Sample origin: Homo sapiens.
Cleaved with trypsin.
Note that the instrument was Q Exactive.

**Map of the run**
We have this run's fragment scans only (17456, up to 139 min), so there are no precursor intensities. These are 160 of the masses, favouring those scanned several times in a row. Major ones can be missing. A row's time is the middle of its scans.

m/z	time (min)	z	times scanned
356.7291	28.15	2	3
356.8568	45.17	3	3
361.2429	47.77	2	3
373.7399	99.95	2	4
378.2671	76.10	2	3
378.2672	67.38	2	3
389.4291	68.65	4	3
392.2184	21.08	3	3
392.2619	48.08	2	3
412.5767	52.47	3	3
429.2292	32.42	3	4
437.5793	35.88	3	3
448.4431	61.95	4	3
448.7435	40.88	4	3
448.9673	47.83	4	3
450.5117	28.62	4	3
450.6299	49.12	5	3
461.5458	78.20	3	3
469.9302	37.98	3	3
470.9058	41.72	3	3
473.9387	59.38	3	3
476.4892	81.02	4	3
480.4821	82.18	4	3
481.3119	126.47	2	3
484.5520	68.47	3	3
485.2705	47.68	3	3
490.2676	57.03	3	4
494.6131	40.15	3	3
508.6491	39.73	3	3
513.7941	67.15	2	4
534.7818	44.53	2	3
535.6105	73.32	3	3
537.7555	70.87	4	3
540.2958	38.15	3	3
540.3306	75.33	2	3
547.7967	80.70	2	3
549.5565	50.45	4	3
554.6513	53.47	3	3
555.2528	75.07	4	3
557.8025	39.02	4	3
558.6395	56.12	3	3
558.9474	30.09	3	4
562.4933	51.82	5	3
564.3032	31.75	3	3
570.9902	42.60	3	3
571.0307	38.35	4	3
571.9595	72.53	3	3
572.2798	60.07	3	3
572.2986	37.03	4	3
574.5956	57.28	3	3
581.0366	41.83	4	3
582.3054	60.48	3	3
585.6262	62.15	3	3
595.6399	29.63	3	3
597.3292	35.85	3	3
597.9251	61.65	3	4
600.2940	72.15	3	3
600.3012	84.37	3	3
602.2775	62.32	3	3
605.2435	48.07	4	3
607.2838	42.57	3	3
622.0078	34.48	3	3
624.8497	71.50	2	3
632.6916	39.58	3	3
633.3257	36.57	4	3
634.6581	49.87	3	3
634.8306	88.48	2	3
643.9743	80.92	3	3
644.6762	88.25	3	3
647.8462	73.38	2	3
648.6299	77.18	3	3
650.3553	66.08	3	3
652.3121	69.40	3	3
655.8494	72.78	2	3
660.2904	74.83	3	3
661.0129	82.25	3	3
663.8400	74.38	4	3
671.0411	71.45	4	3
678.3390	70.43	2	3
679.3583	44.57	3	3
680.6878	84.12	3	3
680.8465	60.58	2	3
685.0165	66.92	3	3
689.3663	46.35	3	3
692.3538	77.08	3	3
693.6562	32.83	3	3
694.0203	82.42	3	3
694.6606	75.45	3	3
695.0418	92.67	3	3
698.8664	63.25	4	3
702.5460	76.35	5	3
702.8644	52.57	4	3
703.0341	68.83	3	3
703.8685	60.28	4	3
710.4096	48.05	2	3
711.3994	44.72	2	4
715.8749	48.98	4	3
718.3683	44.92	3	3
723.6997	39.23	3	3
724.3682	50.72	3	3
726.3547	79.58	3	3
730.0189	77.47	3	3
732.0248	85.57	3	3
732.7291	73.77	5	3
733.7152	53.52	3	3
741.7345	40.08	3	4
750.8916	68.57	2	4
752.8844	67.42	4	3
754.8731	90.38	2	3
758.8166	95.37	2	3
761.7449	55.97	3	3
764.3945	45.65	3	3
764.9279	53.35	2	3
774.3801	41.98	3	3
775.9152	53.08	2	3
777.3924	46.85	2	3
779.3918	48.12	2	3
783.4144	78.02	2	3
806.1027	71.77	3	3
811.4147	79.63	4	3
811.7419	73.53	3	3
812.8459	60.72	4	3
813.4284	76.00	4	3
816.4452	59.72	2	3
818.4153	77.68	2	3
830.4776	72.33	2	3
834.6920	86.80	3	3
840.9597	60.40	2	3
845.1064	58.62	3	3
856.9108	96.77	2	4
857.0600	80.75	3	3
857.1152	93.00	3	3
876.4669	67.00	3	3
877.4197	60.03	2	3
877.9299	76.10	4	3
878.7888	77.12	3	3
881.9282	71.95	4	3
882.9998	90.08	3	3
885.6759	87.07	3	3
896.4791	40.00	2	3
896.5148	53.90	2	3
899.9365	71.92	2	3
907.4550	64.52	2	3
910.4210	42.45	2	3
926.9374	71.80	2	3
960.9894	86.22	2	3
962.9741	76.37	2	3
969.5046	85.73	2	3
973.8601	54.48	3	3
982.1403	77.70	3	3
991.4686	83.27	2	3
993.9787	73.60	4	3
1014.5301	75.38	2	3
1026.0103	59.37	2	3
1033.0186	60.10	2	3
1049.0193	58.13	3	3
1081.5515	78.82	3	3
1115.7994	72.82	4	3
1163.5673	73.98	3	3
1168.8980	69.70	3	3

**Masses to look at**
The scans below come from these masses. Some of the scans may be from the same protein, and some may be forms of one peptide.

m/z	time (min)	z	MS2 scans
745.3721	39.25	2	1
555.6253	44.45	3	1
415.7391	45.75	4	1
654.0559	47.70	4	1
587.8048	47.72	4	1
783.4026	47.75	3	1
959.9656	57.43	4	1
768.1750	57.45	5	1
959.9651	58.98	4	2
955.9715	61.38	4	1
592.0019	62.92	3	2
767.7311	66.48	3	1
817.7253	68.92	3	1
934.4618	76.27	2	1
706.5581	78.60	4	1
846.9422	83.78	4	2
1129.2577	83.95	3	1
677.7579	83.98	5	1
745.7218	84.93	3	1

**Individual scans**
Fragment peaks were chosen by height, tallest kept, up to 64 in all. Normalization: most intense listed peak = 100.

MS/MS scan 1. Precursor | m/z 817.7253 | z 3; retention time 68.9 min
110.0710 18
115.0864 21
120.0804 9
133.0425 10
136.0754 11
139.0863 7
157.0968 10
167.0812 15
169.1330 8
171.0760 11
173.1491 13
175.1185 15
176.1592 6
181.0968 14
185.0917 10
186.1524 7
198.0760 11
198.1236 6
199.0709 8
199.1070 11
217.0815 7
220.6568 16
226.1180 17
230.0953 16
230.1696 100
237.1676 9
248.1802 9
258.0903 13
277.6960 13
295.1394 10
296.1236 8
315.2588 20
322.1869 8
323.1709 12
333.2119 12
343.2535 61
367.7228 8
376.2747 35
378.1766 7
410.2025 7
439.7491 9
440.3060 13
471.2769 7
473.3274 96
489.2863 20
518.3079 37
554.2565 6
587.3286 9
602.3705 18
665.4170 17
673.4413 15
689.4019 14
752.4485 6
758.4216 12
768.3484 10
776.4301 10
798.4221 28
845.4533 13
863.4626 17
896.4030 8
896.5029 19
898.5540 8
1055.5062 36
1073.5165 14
Interpreted peaks: y1 +R 175.1185, y2 +F 322.1869, y4 +PV 518.3079, y7 +PNS(+79.97) 896.4030, b1 +(+229.16)-L 343.2535, b2 +P 440.3060, b4 +PQ 665.4170, b5 +S 752.4485, b7 +SG 896.5029, y5-98 587.3286, y7-98 798.4221, y9-98 1055.5062, a1 315.2588, int. PPQ 323.1709, int. PPQS 410.2025, int. PPQSSG 554.2565, F immonium 120.0804, C(cam) immonium 133.0425, intact tag 230.1696
Hits: {"(+229.16)-LPPQSSGVDTSPC(+57.02)PNS(+79.97)PVFR": "99%"}
From: Breast cancer anti-estrogen resistance protein 3 (BCAR3, O75815)

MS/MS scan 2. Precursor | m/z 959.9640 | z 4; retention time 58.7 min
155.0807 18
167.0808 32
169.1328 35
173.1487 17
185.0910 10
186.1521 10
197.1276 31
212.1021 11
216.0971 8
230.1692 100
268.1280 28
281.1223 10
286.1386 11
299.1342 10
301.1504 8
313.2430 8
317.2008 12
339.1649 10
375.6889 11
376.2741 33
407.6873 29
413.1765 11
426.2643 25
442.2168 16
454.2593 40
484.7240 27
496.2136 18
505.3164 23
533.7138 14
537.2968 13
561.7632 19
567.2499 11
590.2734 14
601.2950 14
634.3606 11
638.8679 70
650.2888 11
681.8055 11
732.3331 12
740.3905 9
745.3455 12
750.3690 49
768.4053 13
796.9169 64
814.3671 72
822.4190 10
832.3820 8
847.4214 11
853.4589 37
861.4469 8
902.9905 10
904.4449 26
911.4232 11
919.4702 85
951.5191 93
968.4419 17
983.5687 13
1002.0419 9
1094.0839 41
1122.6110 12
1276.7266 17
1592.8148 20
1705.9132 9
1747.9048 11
Interpreted peaks: y1 +K(+229.16) 376.2741, y2 +E 505.3164, y3 +E 634.3606, y5 +GM 822.4190, y6 +P 919.4702, y7 +K(+229.16) 1276.7266, y7^2+ 638.8679, y10^2+ +GSD 768.4053, y11 +G 1592.8148, y11^2+ 796.9169, y12 +I 1705.9132, y12^2+ 853.4589, y13^2+ +V 902.9905, y14^2+ +P 951.5191, y15^2+ +T 1002.0419, y17^2+ +PS 1094.0839, b1 +(+229.16)-S 317.2008, b2 +H 454.2593, b3 +M(+15.99) 601.2950, b3^2+ 301.1504, b5 +SG 745.3455, b8^2+ +S(+79.97)PG 533.7138, b3-64 537.2968, b6-98 814.3671, b6-98^2+ 407.6873, b7-98 911.4232, b8-98 968.4419, b8-98^2+ 484.7240, b10-98^2+ 561.7632, b11-98^2+ 590.2734, a2 426.2643, int. PG 155.0807, int. PS-18 167.0808, int. PV-28 169.1328, int. PS 185.0910, int. PV 197.1276, int. GPG 212.1021, int. NT 216.0971, int. PST-18 268.1280, int. PST 286.1386, int. PGGS 299.1342, int. PGGSN 413.1765, intact tag 230.1692
Hits: {"(+229.16)-SHM(+15.99)SGS(+79.97)PGPGGSNTAPSTPVIGGSDK(+229.16)PGMEEK(+229.16)": "98%"}
From: Extended synaptotagmin-2 (ESYT2, A0FGR8)

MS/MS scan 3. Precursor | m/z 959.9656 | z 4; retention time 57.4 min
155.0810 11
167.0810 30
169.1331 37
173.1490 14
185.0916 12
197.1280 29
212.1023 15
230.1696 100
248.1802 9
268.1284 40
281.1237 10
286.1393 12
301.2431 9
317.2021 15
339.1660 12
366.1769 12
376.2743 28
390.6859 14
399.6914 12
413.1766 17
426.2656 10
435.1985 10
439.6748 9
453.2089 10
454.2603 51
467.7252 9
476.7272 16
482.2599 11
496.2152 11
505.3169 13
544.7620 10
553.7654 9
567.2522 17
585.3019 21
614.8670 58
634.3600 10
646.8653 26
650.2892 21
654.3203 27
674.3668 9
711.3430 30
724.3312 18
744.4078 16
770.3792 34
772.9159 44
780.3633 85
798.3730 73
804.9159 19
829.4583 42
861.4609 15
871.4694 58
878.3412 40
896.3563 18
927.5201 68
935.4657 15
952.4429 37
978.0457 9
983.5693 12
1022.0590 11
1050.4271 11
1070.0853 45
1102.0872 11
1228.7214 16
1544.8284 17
Same precursor as scan 2. A modification may sit on another residue here, which would move the fragments between the two sites. Shared peaks include scan 2's b1, b2, y1, y2 and y3.
Interpreted peaks: y1 +K(+229.16) 376.2743, y2 +E 505.3169, y3 +E 634.3600, y6 +PGM(+15.99) 935.4657, y7^2+ +K(+229.16) 646.8653, y11^2+ 804.9159, y12^2+ +I 861.4609, y17^2+ 1102.0872, b1 +(+229.16)-S 317.2021, b2 +H 454.2603, b3 +M 585.3019, b6 +S(+79.97)GS 896.3563, b8 +PG 1050.4271, y6-64 871.4694, y7-64 1228.7214, y7-64^2+ 614.8670, y11-64 1544.8284, y11-64^2+ 772.9159, y12-64^2+ 829.4583, y17-64^2+ 1070.0853, b4-98 654.3203, b5-98 711.3430, b6-98 798.3730, b6-18 878.3412, b6-98^2+ 399.6914, b6-18^2+ 439.6748, b8-98 952.4429, b8-98^2+ 476.7272, b10-98^2+ 553.7654, a2 426.2656, int. GPG 212.1023, int. PST-18 268.1284, int. PST 286.1393, int. SPGP 339.1660, int. PGPGG 366.1769, int. PGGSN 413.1766, int. PGPGGS 453.2089, int. PSTPV 482.2599, intact tag 230.1696
Hits: {"(+229.16)-SHMS(+79.97)GSPGPGGSNTAPSTPVIGGSDK(+229.16)PGM(+15.99)EEK(+229.16)": "85%", "(+229.16)-SHMSGS(+79.97)PGPGGSNTAPSTPVIGGSDK(+229.16)PGM(+15.99)EEK(+229.16)": "15%"}
Same sequence; the site is what is uncertain.
From: Extended synaptotagmin-2 (ESYT2, A0FGR8)

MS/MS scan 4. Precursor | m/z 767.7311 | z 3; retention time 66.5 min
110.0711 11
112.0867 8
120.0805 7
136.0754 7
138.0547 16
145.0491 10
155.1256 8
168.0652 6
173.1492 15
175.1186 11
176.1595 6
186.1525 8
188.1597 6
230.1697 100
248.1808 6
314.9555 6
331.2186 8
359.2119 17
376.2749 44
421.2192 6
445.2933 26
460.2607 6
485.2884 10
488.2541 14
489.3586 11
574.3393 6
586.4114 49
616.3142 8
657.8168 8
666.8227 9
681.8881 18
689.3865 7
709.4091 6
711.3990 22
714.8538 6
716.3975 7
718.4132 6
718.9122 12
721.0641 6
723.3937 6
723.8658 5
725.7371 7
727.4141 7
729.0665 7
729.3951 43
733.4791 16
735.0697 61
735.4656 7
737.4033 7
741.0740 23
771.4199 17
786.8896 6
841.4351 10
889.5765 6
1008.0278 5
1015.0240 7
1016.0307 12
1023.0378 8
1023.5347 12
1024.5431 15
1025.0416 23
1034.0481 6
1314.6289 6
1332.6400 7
Interpreted peaks: y1 +K(+229.16) 376.2749, y2 +L 489.3586, y3 +P 586.4114, y4 +F 733.4791, y5 +R 889.5765, y5^2+ 445.2933, y9^2+ 681.8881, b1 +(+229.16)-E 359.2119, b2 +E 488.2541, b3 +Q 616.3142, y10-98^2+ 716.3975, b5-98 841.4351, b5-98^2+ 421.2192, b9-98 1314.6289, b9-98^2+ 657.8168, a1 331.2186, a2 460.2607, parent-98^3+ 735.0697, R-17 immonium 112.0867, F immonium 120.0805, intact tag 230.1697
Hits: {"(+229.16)-EEQRS(+79.97)PFNDRFPLK(+229.16)": "99%"}
From: Pre-mRNA cleavage complex 2 protein Pcf11 (PCF11, O94913)

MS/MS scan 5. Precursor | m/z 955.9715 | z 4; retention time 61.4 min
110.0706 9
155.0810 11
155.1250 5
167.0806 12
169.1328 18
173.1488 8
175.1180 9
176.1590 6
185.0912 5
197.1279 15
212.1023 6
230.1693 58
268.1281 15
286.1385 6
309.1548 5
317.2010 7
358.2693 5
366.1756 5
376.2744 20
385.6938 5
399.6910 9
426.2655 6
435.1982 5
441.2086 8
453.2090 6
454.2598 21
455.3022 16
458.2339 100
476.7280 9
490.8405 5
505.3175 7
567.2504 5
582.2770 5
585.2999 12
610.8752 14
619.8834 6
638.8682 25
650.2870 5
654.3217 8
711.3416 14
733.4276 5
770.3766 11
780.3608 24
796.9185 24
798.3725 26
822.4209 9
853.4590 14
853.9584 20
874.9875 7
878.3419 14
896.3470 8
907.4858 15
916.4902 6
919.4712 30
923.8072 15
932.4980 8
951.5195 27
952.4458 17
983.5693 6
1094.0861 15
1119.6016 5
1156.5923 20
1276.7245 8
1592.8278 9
Compared with scan 2, this peptide measures about 15.97 Da lighter. Shared peaks include scan 2's y6, y7, y7^2+, y11, y11^2+, y12^2+, y14^2+ and y17^2+.
Interpreted peaks: y1 +K(+229.16) 376.2744, y2 +E 505.3175, y5 +GME 822.4209, y6 +P 919.4712, y7 +K(+229.16) 1276.7245, y7^2+ 638.8682, y11 1592.8278, y11^2+ 796.9185, y12^2+ +I 853.4590, y14^2+ +PV 951.5195, y17^2+ +PST 1094.0861, b1 +(+229.16)-S 317.2010, b2 +H 454.2598, b3 +M 585.2999, b6 +S(+79.97)GS 896.3470, b4-98 654.3217, b5-98 711.3416, b6-98 798.3725, b6-18 878.3419, b6-98^2+ 399.6910, b8-98 952.4458, b8-98^2+ 476.7280, b11-98^2+ 582.2770, a2 426.2655, int. PG 155.0810, int. SP-18 167.0806, int. PV-28 169.1328, int. SP 185.0912, int. PV 197.1279, int. GPG 212.1023, int. PST-18 268.1281, int. PST 286.1385, int. PGPG 309.1548, int. PGPGG 366.1756, int. PGPGGS 453.2090, H immonium 110.0706, intact tag 230.1693, y12^2+ isotope 853.9584
Hits: {"(+229.16)-SHMS(+79.97)GSPGPGGSNTAPSTPVIGGSDK(+229.16)PGMEEK(+229.16)": "65%", "(+229.16)-SHMSGS(+79.97)PGPGGSNTAPSTPVIGGSDK(+229.16)PGMEEK(+229.16)": "30%"}
Same sequence; the site is what is uncertain.
From: Extended synaptotagmin-2 (ESYT2, A0FGR8)

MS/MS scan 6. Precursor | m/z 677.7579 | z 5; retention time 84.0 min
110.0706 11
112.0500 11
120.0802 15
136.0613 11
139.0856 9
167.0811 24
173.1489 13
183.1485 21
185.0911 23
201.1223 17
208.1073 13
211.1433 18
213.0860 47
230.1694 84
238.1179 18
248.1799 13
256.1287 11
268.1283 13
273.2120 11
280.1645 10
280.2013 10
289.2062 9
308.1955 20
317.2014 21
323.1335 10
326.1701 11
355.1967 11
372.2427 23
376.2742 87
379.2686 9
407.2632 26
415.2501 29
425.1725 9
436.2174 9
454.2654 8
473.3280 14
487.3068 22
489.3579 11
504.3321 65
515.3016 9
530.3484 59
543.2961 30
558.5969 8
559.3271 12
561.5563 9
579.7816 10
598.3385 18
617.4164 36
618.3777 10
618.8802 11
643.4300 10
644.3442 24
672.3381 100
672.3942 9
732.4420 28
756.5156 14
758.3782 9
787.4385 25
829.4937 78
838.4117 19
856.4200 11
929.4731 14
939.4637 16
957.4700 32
Interpreted peaks: y1 +K(+229.16) 376.2742, y2 +Q 504.3321, y3 +I 617.4164, y4 +D 732.4420, y5 +P 829.4937, y5^2+ 415.2501, y9^2+ 618.3777, b1 +(+229.16)-S 317.2014, b3 +PE 543.2961, b4 +E 672.3381, b6 +PS 856.4200, b7 +T 957.4700, y2-17 487.3068, b6-18 838.4117, b7-18 939.4637, a1 289.2062, a3 515.3016, a4 644.3442, a7 929.4731, int. PS-18 167.0811, int. PI-28 183.1485, int. PS 185.0911, int. TV 201.1223, int. PI 211.1433, int. PD 213.0860, int. TPG-18 238.1179, int. TPG 256.1287, int. PPI 308.1955, int. PDI 326.1701, int. PGTV 355.1967, int. PPIV 407.2632, int. PGTVV 454.2654, intact tag 230.1694, y9^2+ isotope 618.8802
Hits: {"(+229.16)-SPEEPSTPGTVVSS(+79.97)PSISTPPIVPDIQK(+229.16)": "25%", "(+229.16)-SPEEPSTPGT(+79.97)VVSSPSISTPPIVPDIQK(+229.16)": "25%", "(+229.16)-SPEEPSTPGTVVSSPSIST(+79.97)PPIVPDIQK(+229.16)": "15%", "(+229.16)-SPEEPSTPGTVVS(+79.97)SPSISTPPIVPDIQK(+229.16)": "5%"}
Same sequence; the site is what is uncertain.
From: Pre-mRNA cleavage complex 2 protein Pcf11 (PCF11, O94913), if the peptide is right

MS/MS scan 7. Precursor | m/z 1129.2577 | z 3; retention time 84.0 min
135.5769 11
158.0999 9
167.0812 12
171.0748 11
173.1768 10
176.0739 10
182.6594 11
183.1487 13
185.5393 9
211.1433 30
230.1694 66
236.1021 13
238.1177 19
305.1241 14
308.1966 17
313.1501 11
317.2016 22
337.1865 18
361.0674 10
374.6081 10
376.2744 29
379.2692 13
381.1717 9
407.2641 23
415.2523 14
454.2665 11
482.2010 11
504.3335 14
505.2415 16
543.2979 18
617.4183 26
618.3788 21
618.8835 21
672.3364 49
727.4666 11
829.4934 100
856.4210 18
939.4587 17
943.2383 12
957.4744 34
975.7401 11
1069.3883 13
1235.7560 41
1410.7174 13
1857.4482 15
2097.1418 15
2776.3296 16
Interpreted peaks: y1 +K(+229.16) 376.2744, y2 +Q 504.3335, y3 +I 617.4183, y5 +PD 829.4934, y5^2+ 415.2523, y9 1235.7560, y9^2+ 618.3788, b1 +(+229.16)-S 317.2016, b3 +PE 543.2979, b4 +E 672.3364, b6 +PS 856.4210, b7 +T 957.4744, b12 1410.7174, b7-18 939.4587, int. PI-28 183.1487, int. PI 211.1433, int. PPI 308.1966, int. PPIV 407.2641, int. PGTVV 454.2665, intact tag 230.1694, y9^2+ isotope 618.8835
Hits: {"(+229.16)-SPEEPSTPGTVVSS(+79.97)PSISTPPIVPDIQK(+229.16) picked at isotope +1": "45%", "(+229.16)-SPEEPSTPGTVVSSPSIST(+79.97)PPIVPDIQK(+229.16) picked at isotope +1": "15%", "(+229.16)-SPEEPSTPGTVVSSPS(+79.97)ISTPPIVPDIQK(+229.16) picked at isotope +1": "10%", "(+229.16)-SPEEPSTPGTVVSSPSIS(+79.97)TPPIVPDIQK(+229.16) picked at isotope +1": "10%"}
Same sequence; the site is what is uncertain.
From: Pre-mRNA cleavage complex 2 protein Pcf11 (PCF11, O94913), if the peptide is right

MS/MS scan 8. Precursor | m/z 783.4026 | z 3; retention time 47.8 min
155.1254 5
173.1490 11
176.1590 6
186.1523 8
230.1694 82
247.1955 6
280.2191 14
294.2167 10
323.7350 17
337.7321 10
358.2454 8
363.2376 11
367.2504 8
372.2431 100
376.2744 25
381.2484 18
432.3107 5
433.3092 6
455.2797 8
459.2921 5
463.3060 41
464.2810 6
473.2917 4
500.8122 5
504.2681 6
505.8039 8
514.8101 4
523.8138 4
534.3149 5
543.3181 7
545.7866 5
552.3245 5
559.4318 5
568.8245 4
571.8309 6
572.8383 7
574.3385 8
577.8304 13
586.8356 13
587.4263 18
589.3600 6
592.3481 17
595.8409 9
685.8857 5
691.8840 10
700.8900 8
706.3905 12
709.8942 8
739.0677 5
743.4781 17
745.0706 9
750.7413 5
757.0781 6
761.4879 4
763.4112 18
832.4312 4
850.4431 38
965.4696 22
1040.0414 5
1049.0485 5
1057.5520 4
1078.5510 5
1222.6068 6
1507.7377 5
Interpreted peaks: y1 +K(+229.16) 376.2744, y2 +S 463.3060, y3 +E 592.3481, y4 +N 706.3905, y5 +G 763.4112, y6 +S 850.4431, y7 +D 965.4696, y8 +L 1078.5510, y10 +GS 1222.6068, y13 +PST 1507.7377, b1 +(+229.16)-K(+229.16) 587.4263, b1^2+ 294.2167, b2^2+ +S 337.7321, y3-18 574.3385, y6-18 832.4312, b3-98 743.4781, b3-98^2+ 372.2431, b5-98^2+ 464.2810, b5-18^2+ 504.2681, b6-98^2+ 514.8101, b7-98^2+ 543.3181, b8-98^2+ 586.8356, b10-98^2+ 700.8900, a1 559.4318, parent-98^3+ 750.7413, intact tag 230.1694
Hits: {"(+229.16)-K(+229.16)SS(+79.97)PSTGSLDSGNESK(+229.16)": "45%", "(+229.16)-K(+229.16)SSPST(+79.97)GSLDSGNESK(+229.16)": "25%", "(+229.16)-K(+229.16)SSPS(+79.97)TGSLDSGNESK(+229.16)": "20%", "(+229.16)-K(+229.16)SSPSTGS(+79.97)LDSGNESK(+229.16)": "10%"}
Same sequence; the site is what is uncertain.
From: Arf-GAP with coiled-coil, ANK repeat and PH domain-containing protein 2 (ACAP2, Q15057)

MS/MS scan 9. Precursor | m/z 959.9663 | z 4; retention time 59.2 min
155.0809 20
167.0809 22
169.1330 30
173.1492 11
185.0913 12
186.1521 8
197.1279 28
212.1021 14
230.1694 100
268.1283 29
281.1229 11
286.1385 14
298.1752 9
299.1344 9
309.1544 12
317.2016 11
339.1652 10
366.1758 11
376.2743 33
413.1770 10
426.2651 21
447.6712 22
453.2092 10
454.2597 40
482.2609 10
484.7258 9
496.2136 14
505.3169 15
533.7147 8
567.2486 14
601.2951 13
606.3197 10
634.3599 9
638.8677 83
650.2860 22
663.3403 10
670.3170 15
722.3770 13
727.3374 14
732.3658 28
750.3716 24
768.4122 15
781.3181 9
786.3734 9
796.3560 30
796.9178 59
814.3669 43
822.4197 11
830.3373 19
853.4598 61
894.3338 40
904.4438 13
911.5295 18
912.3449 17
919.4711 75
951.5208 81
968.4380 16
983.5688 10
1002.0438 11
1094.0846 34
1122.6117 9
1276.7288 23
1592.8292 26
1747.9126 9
The same precursor as scan 3, but 2 min later. A modification may sit on another residue here, which would move the fragments between the two sites. The peaks in common include that scan's b1, b2, y1, y2 and y3.
Interpreted peaks: y1 +K(+229.16) 376.2743, y2 +E 505.3169, y3 +E 634.3599, y5 +GM 822.4197, y6 +P 919.4711, y7 +K(+229.16) 1276.7288, y7^2+ 638.8677, y10^2+ +GSD 768.4122, y11 +G 1592.8292, y11^2+ 796.9178, y12^2+ +I 853.4598, y14^2+ +PV 951.5208, y15^2+ +T 1002.0438, y17^2+ +PS 1094.0846, b1 +(+229.16)-S 317.2016, b2 +H 454.2597, b3 +M(+15.99) 601.2951, b6 +S(+79.97)GS 912.3449, b8^2+ +PG 533.7147, b4-98 670.3170, b5-98 727.3374, b6-98 814.3669, b6-18 894.3338, b6-18^2+ 447.6712, b8-98 968.4380, b8-98^2+ 484.7258, b14-18^2+ 781.3181, a2 426.2651, int. PG 155.0809, int. SP-18 167.0809, int. PV-28 169.1330, int. SP 185.0913, int. PV 197.1279, int. GPG 212.1021, int. PST-18 268.1283, int. PST 286.1385, int. TPV 298.1752, int. GSPG 299.1344, int. PGPG 309.1544, int. SPGP 339.1652, int. PGPGG 366.1758, int. PGGSN 413.1770, int. PGPGGS 453.2092, int. PSTPV 482.2609, intact tag 230.1694
Hits: {"(+229.16)-SHM(+15.99)S(+79.97)GSPGPGGSNTAPSTPVIGGSDK(+229.16)PGMEEK(+229.16)": "75%", "(+229.16)-SHM(+15.99)SGS(+79.97)PGPGGSNTAPSTPVIGGSDK(+229.16)PGMEEK(+229.16)": "20%"}
Same sequence; the site is what is uncertain.
From: Extended synaptotagmin-2 (ESYT2, A0FGR8)

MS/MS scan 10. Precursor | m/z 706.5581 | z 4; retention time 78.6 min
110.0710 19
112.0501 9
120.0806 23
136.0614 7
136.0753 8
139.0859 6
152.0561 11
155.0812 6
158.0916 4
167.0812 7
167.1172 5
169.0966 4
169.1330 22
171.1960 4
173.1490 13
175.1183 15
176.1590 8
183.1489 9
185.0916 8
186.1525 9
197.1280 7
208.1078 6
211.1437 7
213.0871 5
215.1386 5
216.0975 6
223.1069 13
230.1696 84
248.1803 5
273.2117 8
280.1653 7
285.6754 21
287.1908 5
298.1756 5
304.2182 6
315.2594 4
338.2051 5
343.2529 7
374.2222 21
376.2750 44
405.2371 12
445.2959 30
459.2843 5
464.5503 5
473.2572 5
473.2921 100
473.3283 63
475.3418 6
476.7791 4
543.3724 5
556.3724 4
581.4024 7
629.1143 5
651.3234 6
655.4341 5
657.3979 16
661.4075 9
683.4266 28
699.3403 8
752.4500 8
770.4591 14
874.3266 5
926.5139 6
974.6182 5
Interpreted peaks: none made
Hits: no peptide assigned

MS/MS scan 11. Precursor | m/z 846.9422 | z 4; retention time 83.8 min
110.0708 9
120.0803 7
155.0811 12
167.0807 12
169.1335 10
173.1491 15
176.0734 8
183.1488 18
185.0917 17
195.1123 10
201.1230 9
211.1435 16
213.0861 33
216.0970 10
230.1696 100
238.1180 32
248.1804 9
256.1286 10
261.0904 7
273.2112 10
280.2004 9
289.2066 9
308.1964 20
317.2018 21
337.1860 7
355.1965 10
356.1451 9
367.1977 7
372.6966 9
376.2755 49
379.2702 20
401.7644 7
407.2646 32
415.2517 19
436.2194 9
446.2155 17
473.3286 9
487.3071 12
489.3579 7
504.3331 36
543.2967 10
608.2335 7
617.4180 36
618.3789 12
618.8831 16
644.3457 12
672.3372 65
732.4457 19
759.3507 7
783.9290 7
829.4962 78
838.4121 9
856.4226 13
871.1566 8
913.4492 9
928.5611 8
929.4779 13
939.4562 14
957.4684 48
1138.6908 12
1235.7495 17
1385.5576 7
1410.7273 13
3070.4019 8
Interpreted peaks: y1 +K(+229.16) 376.2755, y2 +Q 504.3331, y3 +I 617.4180, y4 +D 732.4457, y5 +P 829.4962, y5^2+ 415.2517, y6 +V 928.5611, y8 +PI 1138.6908, y9 +P 1235.7495, y9^2+ 618.3789, b1 +(+229.16)-S 317.2018, b3 +PE 543.2967, b4 +E 672.3372, b6 +PS 856.4226, b7 +T 957.4684, b12 1410.7273, y2-17 487.3071, b6-18 838.4121, b7-18 939.4562, a1 289.2066, a4 644.3457, a7 929.4779, int. PG 155.0811, int. PS-18 167.0807, int. PI-28 183.1488, int. PS 185.0917, int. PP 195.1123, int. TV 201.1230, int. PI 211.1435, int. PD 213.0861, int. TPG-18 238.1180, int. TPG 256.1286, int. PPI 308.1964, int. PGTV 355.1965, int. PEE 356.1451, int. PPIV 407.2646, intact tag 230.1696, y9^2+ isotope 618.8831
Hits: {"(+229.16)-SPEEPSTPGTVVSS(+79.97)PSISTPPIVPDIQK(+229.16)": "45%", "(+229.16)-SPEEPSTPGTVVSSPSIST(+79.97)PPIVPDIQK(+229.16)": "20%", "(+229.16)-SPEEPSTPGTVVSSPS(+79.97)ISTPPIVPDIQK(+229.16)": "10%", "(+229.16)-SPEEPSTPGTVVSSPSIS(+79.97)TPPIVPDIQK(+229.16)": "10%"}
Same sequence; the site is what is uncertain.
From: Pre-mRNA cleavage complex 2 protein Pcf11 (PCF11, O94913)

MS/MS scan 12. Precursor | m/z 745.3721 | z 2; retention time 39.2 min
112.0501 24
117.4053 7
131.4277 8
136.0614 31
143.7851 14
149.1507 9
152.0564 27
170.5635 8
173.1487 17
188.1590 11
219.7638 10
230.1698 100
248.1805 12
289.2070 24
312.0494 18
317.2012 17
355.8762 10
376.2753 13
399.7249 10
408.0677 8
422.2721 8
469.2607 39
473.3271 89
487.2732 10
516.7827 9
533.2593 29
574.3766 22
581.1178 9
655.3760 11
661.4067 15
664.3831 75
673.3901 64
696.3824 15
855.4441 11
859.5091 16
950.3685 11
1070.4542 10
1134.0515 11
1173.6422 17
Interpreted peaks: y1 +K(+229.16) 376.2753, y2 +P 473.3271, y3 +T 574.3766, y4 +S 661.4067, y6 +PT 859.5091, b1 +(+229.16)-S 317.2012, b3-98 533.2593, a1 289.2070, parent-98^2+ 696.3824, intact tag 230.1698
Hits: {"(+229.16)-SM(+15.99)S(+79.97)PTSTPK(+229.16)": "98%"}
From: Pre-mRNA cleavage complex 2 protein Pcf11 (PCF11, O94913)

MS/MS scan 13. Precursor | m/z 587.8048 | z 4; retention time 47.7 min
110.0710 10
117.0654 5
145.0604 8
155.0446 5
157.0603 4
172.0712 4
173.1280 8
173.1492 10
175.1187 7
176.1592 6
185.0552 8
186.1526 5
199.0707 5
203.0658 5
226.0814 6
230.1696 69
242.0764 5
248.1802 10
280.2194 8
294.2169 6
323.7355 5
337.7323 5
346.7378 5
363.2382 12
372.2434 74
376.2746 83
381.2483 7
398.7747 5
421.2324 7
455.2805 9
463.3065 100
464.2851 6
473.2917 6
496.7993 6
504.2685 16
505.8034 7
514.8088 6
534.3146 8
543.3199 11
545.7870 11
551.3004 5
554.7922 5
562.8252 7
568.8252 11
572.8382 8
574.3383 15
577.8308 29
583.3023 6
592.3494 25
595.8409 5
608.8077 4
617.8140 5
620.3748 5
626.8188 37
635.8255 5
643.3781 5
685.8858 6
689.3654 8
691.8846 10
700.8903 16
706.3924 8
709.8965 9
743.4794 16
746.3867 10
Interpreted peaks: y1 +K(+229.16) 376.2746, y2 +S 463.3065, y3 +E 592.3494, y4 +N 706.3924, y9^2+ 583.3023, b1^2+ +(+229.16)-K(+229.16) 294.2169, b2^2+ +S 337.7323, b3^2+ +S(+79.97) 421.2324, b8^2+ 635.8255, y3-18 574.3383, y4-17 689.3654, y5-17 746.3867, b3-98 743.4794, b3-98^2+ 372.2434, b5-98^2+ 464.2851, b5-18^2+ 504.2685, b6-98^2+ 514.8088, b6-18^2+ 554.7922, b7-98^2+ 543.3199, b8-18^2+ 626.8188, b9-98^2+ 643.3781, b10-98^2+ 700.8903, int. GS-28 117.0654, int. GS 145.0604, int. GN 172.0712, int. DS-18 185.0552, int. DS 203.0658, intact tag 230.1696
Hits: {"(+229.16)-K(+229.16)SS(+79.97)PSTGSLDSGNESK(+229.16)": "90%"}
From: Arf-GAP with coiled-coil, ANK repeat and PH domain-containing protein 2 (ACAP2, Q15057)

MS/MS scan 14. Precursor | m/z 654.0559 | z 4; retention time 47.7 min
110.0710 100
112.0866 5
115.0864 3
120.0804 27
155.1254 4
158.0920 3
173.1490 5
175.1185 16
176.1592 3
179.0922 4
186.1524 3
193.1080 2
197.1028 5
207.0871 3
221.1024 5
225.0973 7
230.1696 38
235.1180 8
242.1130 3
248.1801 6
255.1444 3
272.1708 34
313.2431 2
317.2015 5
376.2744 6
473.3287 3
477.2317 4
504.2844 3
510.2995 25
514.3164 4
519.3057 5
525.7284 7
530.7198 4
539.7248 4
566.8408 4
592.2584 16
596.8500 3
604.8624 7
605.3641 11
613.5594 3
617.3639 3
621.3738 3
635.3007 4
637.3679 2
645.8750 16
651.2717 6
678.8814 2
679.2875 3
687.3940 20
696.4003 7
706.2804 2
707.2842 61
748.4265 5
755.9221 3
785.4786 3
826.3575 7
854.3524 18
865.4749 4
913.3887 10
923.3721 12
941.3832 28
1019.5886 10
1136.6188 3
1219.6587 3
Interpreted peaks: y1 +R 175.1185, y2 +P 272.1708, b1 +(+229.16)-S 317.2015, b2 +C(+57.02) 477.2317, b3 +D 592.2584, b4 +D 707.2842, b5 +F 854.3524, b6 +S 941.3832, b7^2+ +H 539.7248, y1-17 158.0920, y2-17 255.1444, y5-98 785.4786, y7-98 1019.5886, y7-98^2+ 510.2995, y8-98^2+ 566.8408, y9-98^2+ 617.3639, y10-98^2+ 645.8750, b6-18 923.3721, b7-18^2+ 530.7198, a4 679.2875, a5 826.3575, a6 913.3887, int. SH-28 197.1028, int. SH-18 207.0871, int. SH 225.0973, int. PH 235.1180, H immonium 110.0710, R-17 immonium 112.0866, F immonium 120.0804, intact tag 230.1696
Hits: {"(+229.16)-SC(+57.02)DDFSHM(+15.99)GTLPHSK(+229.16)S(+79.97)PR": "85%", "(+229.16)-SC(+57.02)DDFSHM(+15.99)GTLPHS(+79.97)K(+229.16)SPR": "10%"}
Same sequence; the site is what is uncertain.
From: Breast cancer anti-estrogen resistance protein 3 (BCAR3, O75815)

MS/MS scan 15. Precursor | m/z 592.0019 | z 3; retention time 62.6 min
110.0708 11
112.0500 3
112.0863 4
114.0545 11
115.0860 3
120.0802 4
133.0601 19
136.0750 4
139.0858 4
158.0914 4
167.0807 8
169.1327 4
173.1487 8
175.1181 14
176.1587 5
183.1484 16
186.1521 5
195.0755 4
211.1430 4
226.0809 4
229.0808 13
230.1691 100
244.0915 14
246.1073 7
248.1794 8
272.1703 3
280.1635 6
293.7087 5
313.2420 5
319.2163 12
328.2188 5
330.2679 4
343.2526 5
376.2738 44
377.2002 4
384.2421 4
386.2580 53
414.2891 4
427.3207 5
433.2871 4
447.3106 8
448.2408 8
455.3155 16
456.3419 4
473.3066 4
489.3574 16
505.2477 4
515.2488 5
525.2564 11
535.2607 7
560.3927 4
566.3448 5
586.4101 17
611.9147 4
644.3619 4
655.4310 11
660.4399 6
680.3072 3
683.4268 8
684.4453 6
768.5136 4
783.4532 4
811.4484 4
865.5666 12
Interpreted peaks: y1 +K(+229.16) 376.2738, y2 +L 489.3574, y3 +P 586.4101, y3^2+ 293.7087, b1 +(+42.01)-A 114.0545, b2 +D 229.0808, b5 +QPK(+229.16) 811.4484, y4-98 655.4310, y4-98^2+ 328.2188, y5-98 768.5136, y6-98 865.5666, y6-98^2+ 433.2871, y7-98^2+ 611.9147, y8-98^2+ 660.4399, a5 783.4532, intact tag 230.1691
Hits: {"(+42.01)-ADQPK(+229.16)PIS(+79.97)PLK(+229.16)": "99%"}
From: Mitochondrial carnitine/acylcarnitine carrier protein (SLC25A20, O43772)

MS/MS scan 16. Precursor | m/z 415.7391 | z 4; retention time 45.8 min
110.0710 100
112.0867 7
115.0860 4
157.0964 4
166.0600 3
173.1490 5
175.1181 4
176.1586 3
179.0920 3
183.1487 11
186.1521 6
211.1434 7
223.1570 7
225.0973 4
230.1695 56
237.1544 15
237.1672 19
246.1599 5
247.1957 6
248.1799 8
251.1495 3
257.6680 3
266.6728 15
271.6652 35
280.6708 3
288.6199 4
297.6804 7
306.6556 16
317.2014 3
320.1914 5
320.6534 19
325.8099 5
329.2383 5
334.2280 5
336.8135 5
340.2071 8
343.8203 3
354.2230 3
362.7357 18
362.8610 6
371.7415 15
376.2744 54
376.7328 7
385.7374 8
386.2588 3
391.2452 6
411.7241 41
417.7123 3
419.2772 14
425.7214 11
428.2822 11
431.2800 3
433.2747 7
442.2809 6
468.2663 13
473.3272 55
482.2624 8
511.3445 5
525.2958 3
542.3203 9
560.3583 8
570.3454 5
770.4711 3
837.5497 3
Interpreted peaks: y1 +K(+229.16) 376.2744, y2 +P 473.3272, y2^2+ 237.1672, y3 +S 560.3583, b1 +(+229.16)-S 317.2014, b2^2+ +R 237.1544, b3^2+ +S(+79.97) 320.6534, b5^2+ +PI 425.7214, b6^2+ +I 482.2624, y4-18^2+ 340.2071, b3-98 542.3203, b3-98^2+ 271.6652, b4-98^2+ 320.1914, b5-98^2+ 376.7328, b6-98^2+ 433.2747, parent-98^4+ 391.2452, int. PI-28 183.1487, int. PI 211.1434, int. HS 225.0973, int. IH 251.1495, H immonium 110.0710, R-17 immonium 112.0867, intact tag 230.1695
Hits: {"(+229.16)-SRS(+79.97)PIIHSPK(+229.16)": "99%"}
From: Pre-mRNA cleavage complex 2 protein Pcf11 (PCF11, O94913)

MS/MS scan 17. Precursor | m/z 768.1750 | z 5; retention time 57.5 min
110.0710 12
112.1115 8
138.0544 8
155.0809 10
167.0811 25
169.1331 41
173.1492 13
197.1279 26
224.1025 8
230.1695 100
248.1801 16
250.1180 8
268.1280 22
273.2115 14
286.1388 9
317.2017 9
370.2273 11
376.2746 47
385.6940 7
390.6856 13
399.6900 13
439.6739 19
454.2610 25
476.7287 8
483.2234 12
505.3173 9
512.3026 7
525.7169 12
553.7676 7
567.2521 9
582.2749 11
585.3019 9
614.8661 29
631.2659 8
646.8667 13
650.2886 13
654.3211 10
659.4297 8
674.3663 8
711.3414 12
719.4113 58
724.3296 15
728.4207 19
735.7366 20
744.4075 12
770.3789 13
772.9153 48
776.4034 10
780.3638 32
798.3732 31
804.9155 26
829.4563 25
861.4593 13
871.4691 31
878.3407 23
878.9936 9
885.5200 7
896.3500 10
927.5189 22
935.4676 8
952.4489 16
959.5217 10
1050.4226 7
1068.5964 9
The same neutral mass as scan 3, at another charge and at about the same time. The peaks in common include that scan's b6, b8, y1, y2, y6, y7^2+, y11^2+ and y12^2+.
Interpreted peaks: y1 +K(+229.16) 376.2746, y2 +E 505.3173, y6 935.4676, y7^2+ +K(+229.16) 646.8667, y10^2+ +GSD 776.4034, y11^2+ +G 804.9155, y12^2+ +I 861.4593, y14^2+ +PV 959.5217, b1 +(+229.16)-S 317.2017, b2 +H 454.2610, b3 +M 585.3019, b6 +S(+79.97)GS 896.3500, b8 +PG 1050.4226, b8^2+ 525.7169, b11^2+ +PGG 631.2659, y6-64 871.4691, y7-64^2+ 614.8661, y10-64^2+ 744.4075, y11-64^2+ 772.9153, y12-64^2+ 829.4563, y14-64^2+ 927.5189, b4-98 654.3211, b5-98 711.3414, b6-98 798.3732, b6-18 878.3407, b6-98^2+ 399.6900, b6-18^2+ 439.6739, b8-98 952.4489, b8-98^2+ 476.7287, b10-98^2+ 553.7676, b11-98^2+ 582.2749, int. PST-18 268.1280, int. PST 286.1388, H immonium 110.0710, intact tag 230.1695
Hits: {"(+229.16)-SHMS(+79.97)GSPGPGGSNTAPSTPVIGGSDK(+229.16)PGM(+15.99)EEK(+229.16)": "75%", "(+229.16)-SHMSGS(+79.97)PGPGGSNTAPSTPVIGGSDK(+229.16)PGM(+15.99)EEK(+229.16)": "25%"}
Same sequence; the site is what is uncertain.
From: Extended synaptotagmin-2 (ESYT2, A0FGR8)

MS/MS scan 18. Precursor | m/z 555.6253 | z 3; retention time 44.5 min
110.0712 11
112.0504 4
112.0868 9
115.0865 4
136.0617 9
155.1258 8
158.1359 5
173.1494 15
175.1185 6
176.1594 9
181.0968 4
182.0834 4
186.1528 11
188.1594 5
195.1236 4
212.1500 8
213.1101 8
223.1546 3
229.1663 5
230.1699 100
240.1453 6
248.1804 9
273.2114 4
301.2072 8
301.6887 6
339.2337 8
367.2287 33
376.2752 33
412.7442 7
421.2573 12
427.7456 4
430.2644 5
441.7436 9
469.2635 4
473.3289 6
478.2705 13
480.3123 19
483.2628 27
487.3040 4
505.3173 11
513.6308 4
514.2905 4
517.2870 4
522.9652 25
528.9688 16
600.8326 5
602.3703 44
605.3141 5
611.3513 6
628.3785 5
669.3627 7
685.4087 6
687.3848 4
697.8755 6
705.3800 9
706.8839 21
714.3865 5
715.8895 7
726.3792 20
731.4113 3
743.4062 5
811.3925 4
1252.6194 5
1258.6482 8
Interpreted peaks: y1 +K(+229.16) 376.2752, y2 +E 505.3173, y3 +P 602.3703, y3^2+ 301.6887, b1 +(+229.16)-H 367.2287, b2 +I 480.3123, b3 +M 611.3513, b4 +D 726.3792, b5^2+ +R 441.7436, y2-18 487.3040, y4-98 685.4087, y5-98^2+ 421.2573, y8-98^2+ 600.8326, b6-98^2+ 483.2628, a1 339.2337, parent-98^3+ 522.9652, H immonium 110.0712, R-17 immonium 112.0868, intact tag 230.1699
Hits: {"(+229.16)-HIMDRT(+79.97)PEK(+229.16)": "99%"}
From: Breast cancer anti-estrogen resistance protein 3 (BCAR3, O75815)

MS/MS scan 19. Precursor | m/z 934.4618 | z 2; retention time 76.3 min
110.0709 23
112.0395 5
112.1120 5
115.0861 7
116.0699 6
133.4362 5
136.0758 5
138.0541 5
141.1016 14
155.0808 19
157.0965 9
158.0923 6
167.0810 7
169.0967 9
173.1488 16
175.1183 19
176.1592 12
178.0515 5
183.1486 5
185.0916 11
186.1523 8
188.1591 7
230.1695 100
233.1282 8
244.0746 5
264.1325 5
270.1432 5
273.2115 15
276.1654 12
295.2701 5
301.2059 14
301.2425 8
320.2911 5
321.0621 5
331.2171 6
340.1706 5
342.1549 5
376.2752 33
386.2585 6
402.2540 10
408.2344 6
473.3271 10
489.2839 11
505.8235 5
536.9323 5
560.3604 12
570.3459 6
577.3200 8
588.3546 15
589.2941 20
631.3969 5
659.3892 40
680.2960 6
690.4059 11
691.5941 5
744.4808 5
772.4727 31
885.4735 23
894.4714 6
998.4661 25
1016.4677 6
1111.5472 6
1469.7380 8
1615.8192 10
Interpreted peaks: y1 +R 175.1183, y2 +T 276.1654, y5 +PSE 589.2941, b1 +(+229.16)-A 301.2059, b2 +T 402.2540, b3 +S 489.2839, b4 +V 588.3546, b5 +A 659.3892, b6 +L 772.4727, y1-17 158.0923, y9-98 998.4661, y10-98 1111.5472, y14-98 1469.7380, b4-18 570.3459, a1 273.2115, a4 560.3604, a5 631.3969, a6 744.4808, parent-98^2+ 885.4735, intact tag 230.1695
Hits: {"(+229.16)-ATSVALPGWS(+79.97)PSETR": "98%"}
From: Serine/threonine-protein kinase N2 (PKN2, Q16513)

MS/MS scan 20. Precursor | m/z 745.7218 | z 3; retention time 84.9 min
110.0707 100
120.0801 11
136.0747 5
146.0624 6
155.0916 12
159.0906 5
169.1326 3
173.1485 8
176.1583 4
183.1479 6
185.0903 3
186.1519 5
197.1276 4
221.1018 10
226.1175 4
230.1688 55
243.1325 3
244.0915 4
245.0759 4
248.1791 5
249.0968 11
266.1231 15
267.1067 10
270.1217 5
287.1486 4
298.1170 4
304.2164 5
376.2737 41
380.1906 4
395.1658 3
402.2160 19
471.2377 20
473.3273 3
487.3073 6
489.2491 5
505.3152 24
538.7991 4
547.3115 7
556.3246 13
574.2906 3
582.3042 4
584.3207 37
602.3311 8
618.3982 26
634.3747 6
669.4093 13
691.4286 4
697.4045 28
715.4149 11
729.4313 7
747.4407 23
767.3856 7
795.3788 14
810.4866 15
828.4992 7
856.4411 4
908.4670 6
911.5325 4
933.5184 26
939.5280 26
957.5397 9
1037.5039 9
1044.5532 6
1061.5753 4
Interpreted peaks: y1 +K(+229.16) 376.2737, y2 +E 505.3152, y3 +L 618.3982, y4 +E 747.4407, y5 +W 933.5184, y6 +Q 1061.5753, b2 +(+229.16)-GD 402.2160, b5 +S(+79.97)LI 795.3788, b6 +L 908.4670, b7 +E 1037.5039, y2-18 487.3073, y4-18 729.4313, y6-17 1044.5532, b3-98 471.2377, b4-98 584.3207, b5-98 697.4045, b6-98 810.4866, b7-98 939.5280, b8-98^2+ 538.7991, a5 767.3856, int. LE 243.1325, int. EH-18 249.0968, int. HQ 266.1231, int. EH 267.1067, int. LEH 380.1906, int. EHQ 395.1658, H immonium 110.0707, W immonium 159.0906, intact tag 230.1688
Hits: {"(+229.16)-GDS(+79.97)LILEHQWELEK(+229.16)": "99%"}
From: Kinesin-like protein KIF1B (KIF1B, O60333)

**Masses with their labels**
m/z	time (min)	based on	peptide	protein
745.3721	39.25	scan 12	(+229.16)-SM(+15.99)S(+79.97)PTSTPK(+229.16)	PCF11
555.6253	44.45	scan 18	(+229.16)-HIMDRT(+79.97)PEK(+229.16)	BCAR3
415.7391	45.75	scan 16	(+229.16)-SRS(+79.97)PIIHSPK(+229.16)	PCF11
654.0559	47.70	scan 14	(+229.16)-SC(+57.02)DDFSHM(+15.99)GTLPHSK(+229.16)S(+79.97)PR (site uncertain)	BCAR3
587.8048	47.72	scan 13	(+229.16)-K(+229.16)SS(+79.97)PSTGSLDSGNESK(+229.16)	ACAP2
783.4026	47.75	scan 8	(+229.16)-K(+229.16)SS(+79.97)PSTGSLDSGNESK(+229.16) (site uncertain)	ACAP2
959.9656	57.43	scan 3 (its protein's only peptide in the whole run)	(+229.16)-SHMS(+79.97)GSPGPGGSNTAPSTPVIGGSDK(+229.16)PGM(+15.99)EEK(+229.16) (site uncertain)	ESYT2 (rests on one peptide)
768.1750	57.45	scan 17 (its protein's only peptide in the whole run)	(+229.16)-SHMS(+79.97)GSPGPGGSNTAPSTPVIGGSDK(+229.16)PGM(+15.99)EEK(+229.16) (site uncertain)	ESYT2 (rests on one peptide)
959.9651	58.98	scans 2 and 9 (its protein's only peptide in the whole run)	(+229.16)-SHM(+15.99)SGS(+79.97)PGPGGSNTAPSTPVIGGSDK(+229.16)PGMEEK(+229.16)	ESYT2 (rests on one peptide)
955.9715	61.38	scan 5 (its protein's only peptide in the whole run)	(+229.16)-SHMS(+79.97)GSPGPGGSNTAPSTPVIGGSDK(+229.16)PGMEEK(+229.16) (site uncertain)	ESYT2 (rests on one peptide)
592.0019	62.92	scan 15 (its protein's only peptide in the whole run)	(+42.01)-ADQPK(+229.16)PIS(+79.97)PLK(+229.16)	SLC25A20 (rests on one peptide)
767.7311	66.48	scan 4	(+229.16)-EEQRS(+79.97)PFNDRFPLK(+229.16)	PCF11
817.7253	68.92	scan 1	(+229.16)-LPPQSSGVDTSPC(+57.02)PNS(+79.97)PVFR	BCAR3
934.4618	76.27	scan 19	(+229.16)-ATSVALPGWS(+79.97)PSETR	PKN2
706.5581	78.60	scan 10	unassigned	-
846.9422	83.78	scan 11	(+229.16)-SPEEPSTPGTVVSS(+79.97)PSISTPPIVPDIQK(+229.16) (site uncertain)	PCF11
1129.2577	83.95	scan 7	(+229.16)-SPEEPSTPGTVVSS(+79.97)PSISTPPIVPDIQK(+229.16) picked at isotope +1 (only a guess)	PCF11, if the peptide is right
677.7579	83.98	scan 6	(+229.16)-SPEEPSTPGTVVSS(+79.97)PSISTPPIVPDIQK(+229.16) (only a guess)	PCF11, if the peptide is right
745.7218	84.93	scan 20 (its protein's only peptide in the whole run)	(+229.16)-GDS(+79.97)LILEHQWELEK(+229.16)	KIF1B (rests on one peptide)

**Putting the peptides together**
- Scans 1, 14 and 18: 3 peptides of Breast cancer anti-estrogen resistance protein 3 (BCAR3, O75815). These scans cover residues 63-80, 125-133 and 348-367 of its 825 residues.
- Scans 4, 11, 12 and 16: 4 peptides of Pre-mRNA cleavage complex 2 protein Pcf11 (PCF11, O94913). These scans cover residues 169-196, 487-496, 509-517 and 701-714 of its 1555 residues. Scans 6 and 7 may belong here too.